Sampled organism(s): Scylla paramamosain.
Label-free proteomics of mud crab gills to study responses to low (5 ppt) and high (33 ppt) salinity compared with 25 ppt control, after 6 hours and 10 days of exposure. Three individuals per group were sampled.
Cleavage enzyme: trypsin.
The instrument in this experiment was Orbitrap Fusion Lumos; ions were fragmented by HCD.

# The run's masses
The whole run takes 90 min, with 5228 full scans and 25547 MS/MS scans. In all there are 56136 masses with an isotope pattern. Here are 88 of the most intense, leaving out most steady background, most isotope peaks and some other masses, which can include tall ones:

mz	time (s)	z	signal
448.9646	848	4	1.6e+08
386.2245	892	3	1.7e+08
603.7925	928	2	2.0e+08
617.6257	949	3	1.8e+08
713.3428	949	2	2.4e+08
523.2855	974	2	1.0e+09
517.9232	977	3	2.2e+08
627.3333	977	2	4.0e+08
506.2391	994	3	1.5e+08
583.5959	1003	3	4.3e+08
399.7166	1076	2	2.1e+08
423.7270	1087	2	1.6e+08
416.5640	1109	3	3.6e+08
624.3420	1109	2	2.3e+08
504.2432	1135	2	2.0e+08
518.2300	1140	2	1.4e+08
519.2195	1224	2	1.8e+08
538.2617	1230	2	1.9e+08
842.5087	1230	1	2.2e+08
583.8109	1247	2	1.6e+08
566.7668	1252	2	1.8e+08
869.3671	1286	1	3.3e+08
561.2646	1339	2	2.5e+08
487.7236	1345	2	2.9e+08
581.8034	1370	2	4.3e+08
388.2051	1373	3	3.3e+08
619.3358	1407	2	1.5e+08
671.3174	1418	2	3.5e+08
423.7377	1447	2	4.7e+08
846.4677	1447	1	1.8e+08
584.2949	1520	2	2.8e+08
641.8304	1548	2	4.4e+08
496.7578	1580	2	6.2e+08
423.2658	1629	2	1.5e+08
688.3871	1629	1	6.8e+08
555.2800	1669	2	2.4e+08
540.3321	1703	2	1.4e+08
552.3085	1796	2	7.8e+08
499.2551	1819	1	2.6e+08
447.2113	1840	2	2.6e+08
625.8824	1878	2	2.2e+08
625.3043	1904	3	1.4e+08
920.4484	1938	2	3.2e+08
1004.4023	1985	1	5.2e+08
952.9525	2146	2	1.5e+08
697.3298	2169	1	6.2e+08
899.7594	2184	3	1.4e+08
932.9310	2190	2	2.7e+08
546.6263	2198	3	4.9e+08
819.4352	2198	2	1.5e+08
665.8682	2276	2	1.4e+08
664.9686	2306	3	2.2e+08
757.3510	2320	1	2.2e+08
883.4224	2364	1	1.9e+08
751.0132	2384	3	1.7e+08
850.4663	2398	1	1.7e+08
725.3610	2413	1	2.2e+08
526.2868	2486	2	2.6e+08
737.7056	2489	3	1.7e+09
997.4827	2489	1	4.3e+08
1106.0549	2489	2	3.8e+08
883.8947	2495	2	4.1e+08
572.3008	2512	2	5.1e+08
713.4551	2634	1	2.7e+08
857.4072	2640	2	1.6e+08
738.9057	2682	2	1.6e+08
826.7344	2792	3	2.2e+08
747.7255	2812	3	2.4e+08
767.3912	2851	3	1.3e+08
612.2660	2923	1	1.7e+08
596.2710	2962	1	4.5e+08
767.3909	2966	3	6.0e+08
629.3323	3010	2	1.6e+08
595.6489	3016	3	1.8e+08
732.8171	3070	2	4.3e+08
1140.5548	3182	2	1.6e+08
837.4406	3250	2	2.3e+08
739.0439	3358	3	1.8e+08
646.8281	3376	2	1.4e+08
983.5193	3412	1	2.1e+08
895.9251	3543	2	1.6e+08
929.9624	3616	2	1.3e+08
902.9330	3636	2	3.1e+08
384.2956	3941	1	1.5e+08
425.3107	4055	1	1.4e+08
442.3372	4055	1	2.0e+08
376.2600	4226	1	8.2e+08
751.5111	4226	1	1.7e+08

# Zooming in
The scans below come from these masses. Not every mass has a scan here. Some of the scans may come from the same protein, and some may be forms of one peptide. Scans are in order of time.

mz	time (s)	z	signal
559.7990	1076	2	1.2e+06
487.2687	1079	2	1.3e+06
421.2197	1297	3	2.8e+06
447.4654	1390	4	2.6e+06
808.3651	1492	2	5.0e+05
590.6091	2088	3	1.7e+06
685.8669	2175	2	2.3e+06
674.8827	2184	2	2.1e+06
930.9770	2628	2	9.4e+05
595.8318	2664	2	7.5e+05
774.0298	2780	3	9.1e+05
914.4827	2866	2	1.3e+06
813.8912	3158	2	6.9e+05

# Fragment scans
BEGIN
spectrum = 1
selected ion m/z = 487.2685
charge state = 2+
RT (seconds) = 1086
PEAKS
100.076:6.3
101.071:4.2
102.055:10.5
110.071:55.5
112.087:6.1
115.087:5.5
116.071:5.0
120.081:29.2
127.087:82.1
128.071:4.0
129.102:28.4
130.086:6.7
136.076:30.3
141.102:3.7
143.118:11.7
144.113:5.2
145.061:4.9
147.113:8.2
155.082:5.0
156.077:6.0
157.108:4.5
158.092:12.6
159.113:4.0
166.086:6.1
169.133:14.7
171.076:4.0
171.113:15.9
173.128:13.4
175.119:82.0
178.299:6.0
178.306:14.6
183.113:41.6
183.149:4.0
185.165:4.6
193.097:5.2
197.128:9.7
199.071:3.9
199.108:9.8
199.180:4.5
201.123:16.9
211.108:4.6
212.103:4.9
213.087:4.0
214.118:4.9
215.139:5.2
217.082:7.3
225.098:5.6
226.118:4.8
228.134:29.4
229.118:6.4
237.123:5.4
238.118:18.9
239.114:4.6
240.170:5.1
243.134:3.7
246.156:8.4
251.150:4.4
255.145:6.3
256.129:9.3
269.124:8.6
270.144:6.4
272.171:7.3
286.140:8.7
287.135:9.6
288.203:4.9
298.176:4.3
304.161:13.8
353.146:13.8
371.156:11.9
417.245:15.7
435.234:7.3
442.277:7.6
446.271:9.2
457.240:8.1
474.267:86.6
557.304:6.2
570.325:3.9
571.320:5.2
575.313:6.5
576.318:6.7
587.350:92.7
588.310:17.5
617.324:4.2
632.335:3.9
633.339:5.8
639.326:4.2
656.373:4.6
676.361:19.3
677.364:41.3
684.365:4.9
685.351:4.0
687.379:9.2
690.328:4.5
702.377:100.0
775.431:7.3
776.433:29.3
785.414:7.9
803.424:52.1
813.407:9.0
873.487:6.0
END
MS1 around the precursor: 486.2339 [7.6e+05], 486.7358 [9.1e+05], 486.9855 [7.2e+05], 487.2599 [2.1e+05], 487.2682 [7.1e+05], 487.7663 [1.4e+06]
Peptide matches:
- TPVTELASR [70%]
Source protein: Apoptosis-inducing factor 1, mitochondrial (O3P69_002354, A0AAW0V5Z0), if the peptide is right
Peak identities:
102.06: immonium E
112.09: immonium R-NH3
157.11: y(1)-H2O
158.09: y(1)-NH3
171.11: a(2)
175.12: y(1)
199.11: b(2)
298.18: b(3)
446.27: y(4)
557.30: y(5)-H2O
575.31: y(5)
676.36: y(6)
775.43: y(7)

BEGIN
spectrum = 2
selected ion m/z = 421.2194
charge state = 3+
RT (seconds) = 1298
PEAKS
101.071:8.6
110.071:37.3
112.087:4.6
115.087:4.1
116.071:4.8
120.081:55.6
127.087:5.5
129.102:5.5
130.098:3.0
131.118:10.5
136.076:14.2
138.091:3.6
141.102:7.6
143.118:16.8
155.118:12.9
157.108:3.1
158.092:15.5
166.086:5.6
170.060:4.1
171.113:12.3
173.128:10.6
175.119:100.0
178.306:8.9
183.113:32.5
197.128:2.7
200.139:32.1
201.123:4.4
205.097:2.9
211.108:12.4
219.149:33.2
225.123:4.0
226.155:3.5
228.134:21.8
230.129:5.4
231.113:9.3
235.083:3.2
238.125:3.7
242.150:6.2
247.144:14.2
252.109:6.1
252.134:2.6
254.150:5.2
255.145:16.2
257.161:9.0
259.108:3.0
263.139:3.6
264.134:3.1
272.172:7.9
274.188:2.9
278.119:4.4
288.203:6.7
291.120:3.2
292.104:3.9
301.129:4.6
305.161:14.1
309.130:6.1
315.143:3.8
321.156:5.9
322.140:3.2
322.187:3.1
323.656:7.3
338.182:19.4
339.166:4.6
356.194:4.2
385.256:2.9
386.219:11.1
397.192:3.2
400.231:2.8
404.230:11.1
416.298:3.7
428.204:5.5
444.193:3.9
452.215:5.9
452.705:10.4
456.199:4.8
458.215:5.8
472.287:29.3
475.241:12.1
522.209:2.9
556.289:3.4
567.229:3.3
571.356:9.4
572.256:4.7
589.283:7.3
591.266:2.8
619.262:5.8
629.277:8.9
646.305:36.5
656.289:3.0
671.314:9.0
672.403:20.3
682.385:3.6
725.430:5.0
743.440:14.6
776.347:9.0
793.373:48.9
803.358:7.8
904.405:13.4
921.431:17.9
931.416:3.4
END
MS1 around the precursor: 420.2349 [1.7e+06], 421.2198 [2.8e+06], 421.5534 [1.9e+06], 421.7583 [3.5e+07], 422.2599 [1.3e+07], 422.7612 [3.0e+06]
Peptide matches:
- INLQFGNHYR [99%]
Source protein: TRUD domain-containing protein (O3P69_010354, A0AAW0TSV8)
Peak identities:
101.07: immonium Q
110.07: immonium H
112.09: immonium R-NH3
120.08: immonium F
136.08: immonium Y
157.11: y(1)-H2O
158.09: y(1)-NH3
175.12: y(1)
200.14: a(2)
205.10: int. FG
211.11: b(2)-NH3
228.13: b(2)
238.13: y(3)++
242.15: int. LQ
252.11: int. NH
301.13: int. HY
309.13: int. GNH
315.14: y(5)-NH3++
321.16: y(2)-NH3
323.66: y(5)++
338.18: y(2)
356.19: int. NLQ
397.19: y(6)++
452.71: y(7)-NH3++
456.20: int. FGNH
458.22: y(3)-NH3
475.24: y(3)
572.26: y(4)-NH3
589.28: y(4)
629.28: y(5)-NH3
646.31: y(5)
776.35: y(6)-NH3
793.37: y(6)
904.41: y(7)-NH3
921.43: y(7)

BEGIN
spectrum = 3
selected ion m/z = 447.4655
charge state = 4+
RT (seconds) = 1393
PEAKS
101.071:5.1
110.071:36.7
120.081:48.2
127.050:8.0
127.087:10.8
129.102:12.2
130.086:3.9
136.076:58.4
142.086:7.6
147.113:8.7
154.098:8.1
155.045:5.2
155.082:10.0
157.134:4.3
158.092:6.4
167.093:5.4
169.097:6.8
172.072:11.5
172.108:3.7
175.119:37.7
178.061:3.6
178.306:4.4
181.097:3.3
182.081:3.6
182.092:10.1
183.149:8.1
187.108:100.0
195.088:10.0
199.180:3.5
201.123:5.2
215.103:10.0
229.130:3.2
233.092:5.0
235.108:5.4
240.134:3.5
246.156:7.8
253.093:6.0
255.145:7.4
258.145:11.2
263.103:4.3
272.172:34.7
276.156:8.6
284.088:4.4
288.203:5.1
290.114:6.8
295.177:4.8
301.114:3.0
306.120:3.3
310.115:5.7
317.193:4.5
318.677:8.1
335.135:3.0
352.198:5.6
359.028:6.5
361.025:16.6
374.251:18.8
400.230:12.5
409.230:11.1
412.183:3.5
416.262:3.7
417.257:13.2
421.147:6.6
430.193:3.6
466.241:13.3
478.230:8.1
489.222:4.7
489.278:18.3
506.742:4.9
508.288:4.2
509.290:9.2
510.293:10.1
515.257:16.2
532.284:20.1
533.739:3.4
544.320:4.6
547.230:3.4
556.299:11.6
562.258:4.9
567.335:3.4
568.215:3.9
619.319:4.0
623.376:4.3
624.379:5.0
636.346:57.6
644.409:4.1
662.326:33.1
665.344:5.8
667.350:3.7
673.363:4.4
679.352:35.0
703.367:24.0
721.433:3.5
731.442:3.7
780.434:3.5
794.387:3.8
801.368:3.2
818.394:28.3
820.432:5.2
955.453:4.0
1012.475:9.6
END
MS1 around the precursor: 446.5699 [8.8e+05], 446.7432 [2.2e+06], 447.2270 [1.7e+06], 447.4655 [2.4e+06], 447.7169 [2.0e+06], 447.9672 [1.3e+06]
Peptide matches:
- QALGNYQGHDFFHPR [99%]
Source protein: 6-phosphofructo-2-kinase domain-containing protein (O3P69_005361, A0AAW0U850)
Peak identities:
101.07: a(1)
110.07: immonium H
120.08: immonium F
136.08: immonium Y
158.09: y(1)-NH3
172.11: a(2)
175.12: y(1)
182.09: b(2)-H2O
255.15: y(2)-NH3
272.17: y(2)
295.18: b(3)-H2O
310.12: int. GHD
335.14: int. GNY
352.20: b(4)-H2O
409.23: y(3)
466.24: b(5)-H2O
478.23: y(7)++
506.74: y(8)++
533.74: b(10)-H2O++
547.23: int. HDFF
556.30: y(4)
562.26: y(9)-NH3++
703.37: y(5)
801.37: y(6)-NH3
818.39: y(6)
955.45: y(7)
1012.48: y(8)

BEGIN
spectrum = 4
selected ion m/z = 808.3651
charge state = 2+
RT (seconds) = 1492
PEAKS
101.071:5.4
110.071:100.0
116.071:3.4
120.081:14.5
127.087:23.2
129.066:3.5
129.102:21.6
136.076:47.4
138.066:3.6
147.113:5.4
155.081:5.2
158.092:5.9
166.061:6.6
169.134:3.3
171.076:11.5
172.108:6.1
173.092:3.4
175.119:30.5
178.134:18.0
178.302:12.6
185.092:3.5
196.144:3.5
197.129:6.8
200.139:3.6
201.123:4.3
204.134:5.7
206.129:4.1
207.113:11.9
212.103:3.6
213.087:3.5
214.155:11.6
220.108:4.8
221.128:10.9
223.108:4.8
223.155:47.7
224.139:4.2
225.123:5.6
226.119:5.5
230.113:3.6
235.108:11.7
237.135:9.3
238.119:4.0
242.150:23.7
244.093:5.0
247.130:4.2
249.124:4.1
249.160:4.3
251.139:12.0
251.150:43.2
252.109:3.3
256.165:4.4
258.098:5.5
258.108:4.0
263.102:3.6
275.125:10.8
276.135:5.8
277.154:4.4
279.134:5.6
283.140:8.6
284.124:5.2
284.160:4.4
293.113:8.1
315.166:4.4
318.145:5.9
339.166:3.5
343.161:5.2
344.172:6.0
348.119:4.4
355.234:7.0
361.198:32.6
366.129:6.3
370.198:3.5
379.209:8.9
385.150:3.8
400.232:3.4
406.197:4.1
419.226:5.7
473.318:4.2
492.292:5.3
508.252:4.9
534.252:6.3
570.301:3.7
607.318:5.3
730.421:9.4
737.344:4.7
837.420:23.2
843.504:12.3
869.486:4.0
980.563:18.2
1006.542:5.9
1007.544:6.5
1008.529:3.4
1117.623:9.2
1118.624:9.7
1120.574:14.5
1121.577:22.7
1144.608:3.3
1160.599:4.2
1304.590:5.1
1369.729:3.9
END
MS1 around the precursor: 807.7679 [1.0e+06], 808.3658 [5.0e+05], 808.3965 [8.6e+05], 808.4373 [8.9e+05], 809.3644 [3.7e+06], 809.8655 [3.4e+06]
Peptide matches:
- YSDFQVNEVDSQGK [90%]
Source protein: TRUD domain-containing protein (O3P69_010354, A0AAW0TSV8)
Peak identities:
101.07: immonium Q
120.08: immonium F
129.10: y(1)-H2O
136.08: immonium Y
147.11: y(1)
204.13: y(2)
223.11: a(2)
315.17: y(3)-NH3
348.12: b(3)-H2O
366.13: b(3)
419.23: y(4)
534.25: y(5)

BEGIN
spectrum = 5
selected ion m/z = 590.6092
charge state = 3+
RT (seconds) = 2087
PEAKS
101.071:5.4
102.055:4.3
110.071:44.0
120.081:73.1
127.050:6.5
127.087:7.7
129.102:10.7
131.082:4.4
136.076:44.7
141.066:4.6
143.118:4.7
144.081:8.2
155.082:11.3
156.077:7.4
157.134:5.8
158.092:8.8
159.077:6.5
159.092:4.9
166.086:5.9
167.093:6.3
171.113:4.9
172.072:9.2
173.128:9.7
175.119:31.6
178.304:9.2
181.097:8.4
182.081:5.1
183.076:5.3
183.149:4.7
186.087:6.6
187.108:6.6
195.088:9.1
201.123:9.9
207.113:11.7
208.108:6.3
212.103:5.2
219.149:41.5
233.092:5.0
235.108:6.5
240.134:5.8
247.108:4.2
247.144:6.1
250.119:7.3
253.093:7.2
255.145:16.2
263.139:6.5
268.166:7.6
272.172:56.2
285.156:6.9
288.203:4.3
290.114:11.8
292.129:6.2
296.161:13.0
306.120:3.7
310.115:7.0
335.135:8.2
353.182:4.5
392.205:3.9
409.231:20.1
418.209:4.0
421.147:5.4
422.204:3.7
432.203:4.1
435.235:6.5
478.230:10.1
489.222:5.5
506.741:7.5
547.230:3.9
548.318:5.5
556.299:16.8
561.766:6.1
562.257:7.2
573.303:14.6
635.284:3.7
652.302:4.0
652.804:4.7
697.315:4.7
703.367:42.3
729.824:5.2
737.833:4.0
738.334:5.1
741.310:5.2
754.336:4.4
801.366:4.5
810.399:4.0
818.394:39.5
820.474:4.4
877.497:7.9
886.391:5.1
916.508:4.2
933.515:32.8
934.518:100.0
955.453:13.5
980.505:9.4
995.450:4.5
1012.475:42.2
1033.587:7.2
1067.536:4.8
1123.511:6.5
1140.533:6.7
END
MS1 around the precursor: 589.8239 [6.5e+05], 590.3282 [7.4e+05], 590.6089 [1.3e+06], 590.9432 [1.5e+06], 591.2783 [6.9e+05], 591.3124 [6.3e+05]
Against scan 3, the neutral mass is about 17.03 Da lighter. The peaks in common include scan 3's y(3), y(4), y(5), y(6), y(7), y(7)++, y(8) and y(8)++.
Peptide matches:
- (pyro)-QALGNYQGHDFFHPR [99%]
Source protein: 6-phosphofructo-2-kinase domain-containing protein (O3P69_005361, A0AAW0U850)
Peak identities:
101.07: immonium Q
110.07: immonium H
120.08: immonium F
136.08: immonium Y
143.12: int. LG-CO
155.08: a(2)
158.09: y(1)-NH3
167.09: int. GH-CO
171.11: int. LG
172.07: int. GN
175.12: y(1)
183.08: b(2)
186.09: int. QG
195.09: int. GH
253.09: int. HD
255.15: y(2)-NH3
268.17: a(3)
272.17: y(2)
285.16: int. LGN
292.13: int. YQ
296.16: b(3)
310.12: int. GHD
335.14: int. GNY
353.18: b(4)
392.21: y(3)-NH3
409.23: y(3)
432.20: int. FFH
478.23: y(7)++
506.74: y(8)++
547.23: int. HDFF
556.30: y(4)
561.77: y(9)-H2O++
562.26: y(9)-NH3++
652.30: y(10)++
652.80: y(10)++ 13C
703.37: y(5)
737.83: y(12)++
738.33: y(12)++ 13C
801.37: y(6)-NH3
818.39: y(6)
955.45: y(7)
995.45: y(8)-NH3
1012.48: y(8)
1123.51: y(9)-NH3
1140.53: y(9)
Probable second peptide in the scan: FVGGGTLIYPR (2+), giving b(2) 247.14, b(5) 418.21, y(3) 435.24, y(4) 548.32, y(9) 933.52

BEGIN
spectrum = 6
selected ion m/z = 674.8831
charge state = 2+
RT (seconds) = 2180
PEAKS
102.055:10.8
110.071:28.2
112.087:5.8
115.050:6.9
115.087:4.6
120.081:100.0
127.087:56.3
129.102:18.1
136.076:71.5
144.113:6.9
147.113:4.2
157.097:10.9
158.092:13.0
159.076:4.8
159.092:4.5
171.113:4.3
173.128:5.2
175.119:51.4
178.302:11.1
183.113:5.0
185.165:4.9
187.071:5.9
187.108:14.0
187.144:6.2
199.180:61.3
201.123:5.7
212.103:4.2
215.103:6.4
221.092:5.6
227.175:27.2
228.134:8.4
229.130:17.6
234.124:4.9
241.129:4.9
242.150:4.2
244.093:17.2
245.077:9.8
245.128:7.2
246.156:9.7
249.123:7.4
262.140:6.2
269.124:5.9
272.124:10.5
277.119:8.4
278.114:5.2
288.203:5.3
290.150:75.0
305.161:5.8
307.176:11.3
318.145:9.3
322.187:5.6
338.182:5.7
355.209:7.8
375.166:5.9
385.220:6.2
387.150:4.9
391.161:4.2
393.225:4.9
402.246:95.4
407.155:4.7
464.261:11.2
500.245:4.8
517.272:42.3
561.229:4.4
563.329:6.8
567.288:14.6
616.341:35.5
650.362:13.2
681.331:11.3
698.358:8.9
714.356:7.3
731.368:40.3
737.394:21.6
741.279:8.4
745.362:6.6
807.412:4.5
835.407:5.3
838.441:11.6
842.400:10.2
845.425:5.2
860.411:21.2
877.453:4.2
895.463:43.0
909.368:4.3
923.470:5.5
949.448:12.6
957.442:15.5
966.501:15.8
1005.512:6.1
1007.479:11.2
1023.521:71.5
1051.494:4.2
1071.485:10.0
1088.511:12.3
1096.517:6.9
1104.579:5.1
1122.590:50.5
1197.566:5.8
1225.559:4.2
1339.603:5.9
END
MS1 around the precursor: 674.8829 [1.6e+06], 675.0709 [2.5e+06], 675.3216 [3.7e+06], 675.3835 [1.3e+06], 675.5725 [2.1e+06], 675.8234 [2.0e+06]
Peptide matches:
- LIVGAGTSSVAAFR [99%]
Source protein: Apoptosis-inducing factor 1, mitochondrial (O3P69_002354, A0AAW0V5Z0)
Peak identities:
112.09: immonium R-NH3
120.08: immonium F
158.09: y(1)-NH3
175.12: y(1)
199.18: a(2)
227.18: b(2)
228.13: int. VGA
242.15: int. VAA
290.15: int. AAF
305.16: y(2)-NH3
322.19: y(2)
393.23: y(3)
464.26: y(4)
563.33: y(5)
650.36: y(6)
737.39: y(7)
838.44: y(8)
877.45: y(9)-H2O
895.46: y(9)
966.50: y(10)
1005.51: y(11)-H2O
1023.52: y(11)
1104.58: y(12)-H2O
1122.59: y(12)

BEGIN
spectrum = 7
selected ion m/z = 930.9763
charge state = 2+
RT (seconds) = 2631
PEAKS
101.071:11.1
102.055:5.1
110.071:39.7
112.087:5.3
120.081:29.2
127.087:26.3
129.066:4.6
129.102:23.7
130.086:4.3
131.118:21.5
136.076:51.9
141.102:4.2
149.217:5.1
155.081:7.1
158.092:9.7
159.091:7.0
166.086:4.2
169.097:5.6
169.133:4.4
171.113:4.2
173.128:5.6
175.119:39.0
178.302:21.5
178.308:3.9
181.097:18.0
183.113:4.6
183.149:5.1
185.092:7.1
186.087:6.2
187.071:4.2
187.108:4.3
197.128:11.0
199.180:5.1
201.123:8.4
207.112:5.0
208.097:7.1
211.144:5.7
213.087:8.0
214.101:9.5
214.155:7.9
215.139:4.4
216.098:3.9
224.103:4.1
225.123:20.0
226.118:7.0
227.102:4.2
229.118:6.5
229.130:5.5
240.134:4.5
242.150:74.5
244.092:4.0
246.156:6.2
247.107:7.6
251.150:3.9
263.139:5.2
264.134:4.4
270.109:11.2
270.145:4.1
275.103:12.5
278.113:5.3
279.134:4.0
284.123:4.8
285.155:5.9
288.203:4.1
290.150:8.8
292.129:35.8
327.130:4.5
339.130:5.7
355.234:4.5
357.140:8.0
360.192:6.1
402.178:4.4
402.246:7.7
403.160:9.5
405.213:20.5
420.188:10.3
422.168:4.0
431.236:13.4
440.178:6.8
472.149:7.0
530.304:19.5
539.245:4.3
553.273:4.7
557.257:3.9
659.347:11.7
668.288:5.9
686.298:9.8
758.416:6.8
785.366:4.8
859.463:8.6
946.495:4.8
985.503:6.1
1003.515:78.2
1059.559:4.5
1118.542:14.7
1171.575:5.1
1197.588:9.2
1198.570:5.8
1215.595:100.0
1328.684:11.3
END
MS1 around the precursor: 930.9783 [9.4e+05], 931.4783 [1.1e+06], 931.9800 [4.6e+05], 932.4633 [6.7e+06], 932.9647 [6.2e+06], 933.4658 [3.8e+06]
Peptide matches:
- LQYQLPDGSTVEVGQAR [99%]
Source protein: Beta-centractin (O3P69_001353, A0AAW0USK1)
Peak identities:
101.07: immonium Q
102.06: immonium E
112.09: immonium R-NH3
136.08: immonium Y
158.09: y(1)-NH3
173.13: int. TV-CO
175.12: y(1)
183.11: int. TV-H2O
183.15: int. LP-CO
185.09: int. PD-CO
186.09: int. GQ
201.12: int. TV
211.14: int. LP
213.09: int. PD
214.16: a(2)
225.12: b(2)-NH3
229.12: int. VE
229.13: y(2)-NH3
242.15: b(2)
246.16: y(2)
264.13: int. QY-CO
270.11: int. PDG
285.16: int. VGQ
292.13: int. QY
357.14: int. PDGS
405.21: b(3)
420.19: int. QYQ
431.24: y(4)
530.30: y(5)
557.26: int. PDGSTV
659.35: y(6)
758.42: y(7)
859.46: y(8)
946.50: y(9)
985.50: y(10)-H2O
1003.52: y(10)
1118.54: y(11)
1197.59: y(12)-H2O
1198.57: y(12)-NH3
1215.60: y(12)
1328.68: y(13)

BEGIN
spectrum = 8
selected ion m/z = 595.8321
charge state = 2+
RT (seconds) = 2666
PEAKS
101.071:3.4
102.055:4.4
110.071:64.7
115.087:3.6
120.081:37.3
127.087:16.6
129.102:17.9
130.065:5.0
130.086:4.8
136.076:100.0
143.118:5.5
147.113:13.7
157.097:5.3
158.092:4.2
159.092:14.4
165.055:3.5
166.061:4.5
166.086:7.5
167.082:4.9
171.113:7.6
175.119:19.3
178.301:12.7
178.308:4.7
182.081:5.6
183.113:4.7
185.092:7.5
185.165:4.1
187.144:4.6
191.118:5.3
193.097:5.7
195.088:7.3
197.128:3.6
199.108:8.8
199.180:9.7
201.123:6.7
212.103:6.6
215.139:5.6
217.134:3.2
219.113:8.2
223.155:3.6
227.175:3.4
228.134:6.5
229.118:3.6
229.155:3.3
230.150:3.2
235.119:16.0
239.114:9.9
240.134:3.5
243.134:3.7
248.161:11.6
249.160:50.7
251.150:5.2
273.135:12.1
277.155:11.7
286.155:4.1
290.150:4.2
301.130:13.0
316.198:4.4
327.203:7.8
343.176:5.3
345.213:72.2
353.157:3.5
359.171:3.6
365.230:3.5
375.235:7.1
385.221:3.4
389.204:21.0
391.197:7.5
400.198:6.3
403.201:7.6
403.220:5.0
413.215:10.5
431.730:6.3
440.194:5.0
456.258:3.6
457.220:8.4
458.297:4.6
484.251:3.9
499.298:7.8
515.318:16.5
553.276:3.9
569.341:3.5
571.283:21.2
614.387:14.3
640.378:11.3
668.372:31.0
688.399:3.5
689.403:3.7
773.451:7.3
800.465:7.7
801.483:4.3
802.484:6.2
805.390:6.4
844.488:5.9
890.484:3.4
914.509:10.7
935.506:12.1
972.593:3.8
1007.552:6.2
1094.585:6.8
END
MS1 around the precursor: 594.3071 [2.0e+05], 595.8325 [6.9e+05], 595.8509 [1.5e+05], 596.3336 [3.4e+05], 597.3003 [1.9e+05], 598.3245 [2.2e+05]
Peptide matches:
- YLNWVGLPTK [99%]
Source protein: 6-phosphofructo-2-kinase domain-containing protein (O3P69_005361, A0AAW0U850)
Peak identities:
129.10: y(1)-H2O
130.09: y(1)-NH3
136.08: immonium Y
147.11: y(1)
159.09: immonium W
230.15: y(2)-H2O
248.16: y(2)
249.16: a(2)
277.16: b(2)
327.20: y(3)-H2O
343.18: int. WVG
345.21: y(3)
391.20: b(3)
400.20: int. NWV
456.26: int. WVGL
457.22: int. NWVG
458.30: y(4)
515.32: y(5)
614.39: y(6)
800.47: y(7)
914.51: y(8)

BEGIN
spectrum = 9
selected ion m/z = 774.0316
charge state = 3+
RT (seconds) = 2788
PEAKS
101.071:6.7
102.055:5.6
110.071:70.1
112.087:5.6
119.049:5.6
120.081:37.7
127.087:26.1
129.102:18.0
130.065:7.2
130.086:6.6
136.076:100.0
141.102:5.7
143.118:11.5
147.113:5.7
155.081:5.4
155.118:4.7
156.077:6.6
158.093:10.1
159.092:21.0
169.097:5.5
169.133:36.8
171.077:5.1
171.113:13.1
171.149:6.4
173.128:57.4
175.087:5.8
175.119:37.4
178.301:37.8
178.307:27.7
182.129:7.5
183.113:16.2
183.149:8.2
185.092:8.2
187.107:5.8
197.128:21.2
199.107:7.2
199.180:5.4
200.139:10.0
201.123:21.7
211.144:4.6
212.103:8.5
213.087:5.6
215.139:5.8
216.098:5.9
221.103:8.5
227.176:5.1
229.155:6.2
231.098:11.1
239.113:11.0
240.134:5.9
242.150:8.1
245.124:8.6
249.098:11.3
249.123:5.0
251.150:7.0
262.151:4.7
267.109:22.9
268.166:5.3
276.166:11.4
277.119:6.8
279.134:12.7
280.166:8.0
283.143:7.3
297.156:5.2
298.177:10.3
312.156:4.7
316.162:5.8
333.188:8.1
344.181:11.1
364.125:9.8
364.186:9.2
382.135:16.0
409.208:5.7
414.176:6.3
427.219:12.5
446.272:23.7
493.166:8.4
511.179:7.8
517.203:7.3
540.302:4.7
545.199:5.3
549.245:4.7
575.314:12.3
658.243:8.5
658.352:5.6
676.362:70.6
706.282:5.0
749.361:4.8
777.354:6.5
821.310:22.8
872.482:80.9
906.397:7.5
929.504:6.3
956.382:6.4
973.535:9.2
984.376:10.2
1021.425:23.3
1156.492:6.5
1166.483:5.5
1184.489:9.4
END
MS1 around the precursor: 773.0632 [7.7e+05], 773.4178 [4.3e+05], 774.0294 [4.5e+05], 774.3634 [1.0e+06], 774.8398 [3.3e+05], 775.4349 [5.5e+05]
Peptide matches:
- SIYFEHEDYYTPVTELASR [99%]
Source protein: Apoptosis-inducing factor 1, mitochondrial (O3P69_002354, A0AAW0V5Z0)
Peak identities:
102.06: immonium E
110.07: immonium H
112.09: immonium R-NH3
120.08: immonium F
136.08: immonium Y
158.09: y(1)-NH3
169.13: int. PV-CO
171.11: int. TP-CO
173.13: a(2)
175.12: y(1)
183.11: b(2)-H2O
197.13: int. PV
199.11: int. TP
201.12: b(2)
213.09: int. TE-H2O
231.10: int. TE
239.11: int. EH-CO
245.12: y(2)-NH3
249.10: int. EH-H2O
249.12: int. FE-CO
262.15: y(2)
267.11: int. EH
277.12: int. FE
280.17: int. TPV-H2O
298.18: int. TPV
316.16: y(3)-NH3
333.19: y(3)
344.18: int. TEL
364.13: int. HED-H2O
364.19: b(3)
382.14: int. HED
414.18: int. FEH
427.22: int. PVTE
446.27: y(4)
511.18: int. EHED
540.30: int. PVTEL
545.20: int. HEDY
575.31: y(5)
658.35: y(6)-H2O
676.36: y(6)
749.36: a(6)
777.35: b(6)
872.48: y(8)
906.40: b(7)
973.54: y(9)
1021.43: b(8)
1156.49: a(9)
1166.48: b(9)-H2O
1184.49: b(9)

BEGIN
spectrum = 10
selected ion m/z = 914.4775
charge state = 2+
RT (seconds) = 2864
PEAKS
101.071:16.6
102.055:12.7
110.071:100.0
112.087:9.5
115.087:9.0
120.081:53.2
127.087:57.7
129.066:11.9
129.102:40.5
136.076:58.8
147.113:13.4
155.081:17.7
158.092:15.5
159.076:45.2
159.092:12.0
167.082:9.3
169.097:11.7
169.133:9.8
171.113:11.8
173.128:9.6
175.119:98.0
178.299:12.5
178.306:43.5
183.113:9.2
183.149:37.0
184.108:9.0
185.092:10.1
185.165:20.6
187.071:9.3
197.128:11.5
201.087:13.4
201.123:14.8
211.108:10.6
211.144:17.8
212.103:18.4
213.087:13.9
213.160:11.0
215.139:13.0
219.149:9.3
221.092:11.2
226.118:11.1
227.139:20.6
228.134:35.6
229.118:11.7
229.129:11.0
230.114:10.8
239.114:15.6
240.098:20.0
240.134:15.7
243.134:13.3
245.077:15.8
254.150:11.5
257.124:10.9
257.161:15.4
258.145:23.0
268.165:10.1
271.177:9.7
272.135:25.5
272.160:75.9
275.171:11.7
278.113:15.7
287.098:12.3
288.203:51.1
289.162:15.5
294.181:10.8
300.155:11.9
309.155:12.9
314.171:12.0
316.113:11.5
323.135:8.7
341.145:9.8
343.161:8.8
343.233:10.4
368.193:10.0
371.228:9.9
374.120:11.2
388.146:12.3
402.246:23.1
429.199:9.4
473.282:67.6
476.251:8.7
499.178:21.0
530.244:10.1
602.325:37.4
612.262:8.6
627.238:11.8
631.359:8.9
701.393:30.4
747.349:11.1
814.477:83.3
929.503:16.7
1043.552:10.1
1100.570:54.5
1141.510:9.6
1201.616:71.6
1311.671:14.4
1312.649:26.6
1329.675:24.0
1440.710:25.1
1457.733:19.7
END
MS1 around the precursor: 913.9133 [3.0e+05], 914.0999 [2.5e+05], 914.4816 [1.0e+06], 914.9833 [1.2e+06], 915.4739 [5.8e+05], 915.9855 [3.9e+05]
Peptide matches:
- TGLVQQTGNDLVEALNR [99%]
Source protein: TRUD domain-containing protein (O3P69_010354, A0AAW0TSV8)
Peak identities:
101.07: immonium Q
102.06: immonium E
112.09: immonium R-NH3
158.09: y(1)-NH3
159.08: b(2)
175.12: y(1)
254.15: b(3)-H2O
272.14: y(2)-NH3
272.16: b(3)
287.10: int. GND
289.16: y(2)
300.16: int. VEA
314.17: int. EAL
343.16: int. NDL
343.23: a(4)
371.23: b(4)
388.15: int. TGND
402.25: y(3)
473.28: y(4)
602.33: y(5)
701.39: y(6)
814.48: y(7)
929.50: y(8)
1043.55: y(9)
1100.57: y(10)
1201.62: y(11)
1311.67: y(12)-H2O
1312.65: y(12)-NH3
1329.68: y(12)
1440.71: y(13)-NH3
1457.73: y(13)

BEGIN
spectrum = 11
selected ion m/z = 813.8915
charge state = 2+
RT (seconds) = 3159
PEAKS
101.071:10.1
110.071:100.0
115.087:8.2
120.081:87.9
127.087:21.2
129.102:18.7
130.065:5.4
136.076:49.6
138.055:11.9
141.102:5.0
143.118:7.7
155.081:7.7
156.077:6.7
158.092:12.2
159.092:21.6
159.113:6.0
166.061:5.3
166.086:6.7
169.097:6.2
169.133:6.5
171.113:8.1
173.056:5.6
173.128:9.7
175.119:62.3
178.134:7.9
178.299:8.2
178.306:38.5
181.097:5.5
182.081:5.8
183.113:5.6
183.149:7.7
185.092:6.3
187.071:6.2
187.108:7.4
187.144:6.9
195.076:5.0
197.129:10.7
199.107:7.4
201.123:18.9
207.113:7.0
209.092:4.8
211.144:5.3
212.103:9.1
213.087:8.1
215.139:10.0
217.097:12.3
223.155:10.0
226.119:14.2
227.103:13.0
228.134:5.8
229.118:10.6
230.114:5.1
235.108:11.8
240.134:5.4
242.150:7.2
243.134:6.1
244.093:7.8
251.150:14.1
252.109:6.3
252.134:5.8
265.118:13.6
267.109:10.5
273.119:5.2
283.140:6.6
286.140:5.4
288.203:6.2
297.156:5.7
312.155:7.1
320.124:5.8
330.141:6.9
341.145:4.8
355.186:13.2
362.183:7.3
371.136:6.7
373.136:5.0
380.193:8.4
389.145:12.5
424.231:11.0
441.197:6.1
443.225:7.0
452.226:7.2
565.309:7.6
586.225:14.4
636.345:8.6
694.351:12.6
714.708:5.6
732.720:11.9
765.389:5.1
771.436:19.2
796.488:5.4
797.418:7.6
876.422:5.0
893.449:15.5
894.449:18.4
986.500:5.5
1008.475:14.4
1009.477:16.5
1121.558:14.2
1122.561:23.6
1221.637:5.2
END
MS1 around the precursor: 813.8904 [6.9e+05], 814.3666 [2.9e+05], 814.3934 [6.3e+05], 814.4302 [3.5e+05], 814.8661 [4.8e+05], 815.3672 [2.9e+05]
Peptide matches:
- GDFSVIDQEFNSIR [99%]
Source protein: SHSP domain-containing protein (O3P69_002130, A0AAW0V4Z8)
Peak identities:
101.07: immonium Q
120.08: immonium F
158.09: y(1)-NH3
173.06: b(2)
175.12: y(1)
288.20: y(2)
320.12: b(3)
373.14: int. DQE
389.15: b(4)-H2O
636.35: y(5)
765.39: y(6)
876.42: y(7)-NH3
893.45: y(7)
1008.48: y(8)
1009.48: y(8) 13C
1121.56: y(9)

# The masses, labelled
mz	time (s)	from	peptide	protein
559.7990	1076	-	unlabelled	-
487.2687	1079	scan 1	TPVTELASR (uncertain)	Apoptosis-inducing factor 1, mitochondrial (A0AAW0V5Z0), if the peptide is right
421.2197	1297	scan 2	INLQFGNHYR	TRUD domain-containing protein (A0AAW0TSV8)
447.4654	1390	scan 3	QALGNYQGHDFFHPR	6-phosphofructo-2-kinase domain-containing protein (A0AAW0U850)
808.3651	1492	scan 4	YSDFQVNEVDSQGK	TRUD domain-containing protein (A0AAW0TSV8)
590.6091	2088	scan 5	(pyro)-QALGNYQGHDFFHPR	6-phosphofructo-2-kinase domain-containing protein (A0AAW0U850)
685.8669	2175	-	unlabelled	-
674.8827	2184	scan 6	LIVGAGTSSVAAFR	Apoptosis-inducing factor 1, mitochondrial (A0AAW0V5Z0)
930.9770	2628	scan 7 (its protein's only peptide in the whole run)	LQYQLPDGSTVEVGQAR	Beta-centractin (A0AAW0USK1) (rests on one peptide)
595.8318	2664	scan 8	YLNWVGLPTK	6-phosphofructo-2-kinase domain-containing protein (A0AAW0U850)
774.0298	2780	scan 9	SIYFEHEDYYTPVTELASR	Apoptosis-inducing factor 1, mitochondrial (A0AAW0V5Z0)
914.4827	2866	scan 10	TGLVQQTGNDLVEALNR	TRUD domain-containing protein (A0AAW0TSV8)
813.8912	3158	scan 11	GDFSVIDQEFNSIR	SHSP domain-containing protein (A0AAW0V4Z8)

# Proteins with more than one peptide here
- Scans 2, 4 and 10: 3 peptides of TRUD domain-containing protein (O3P69_010354, A0AAW0TSV8). These scans cover residues 173-186, 461-470 and 575-591 of its 932 residues.
- Scans 3, 5 and 8: 2 peptides of 6-phosphofructo-2-kinase domain-containing protein (O3P69_005361, A0AAW0U850). These scans cover residues 66-75 and 85-99 of its 145 residues.
- Scans 6 and 9: 2 peptides of Apoptosis-inducing factor 1, mitochondrial (O3P69_002354, A0AAW0V5Z0). These scans cover residues 655-668 and 722-740 of its 1130 residues. Scan 1 may belong here too.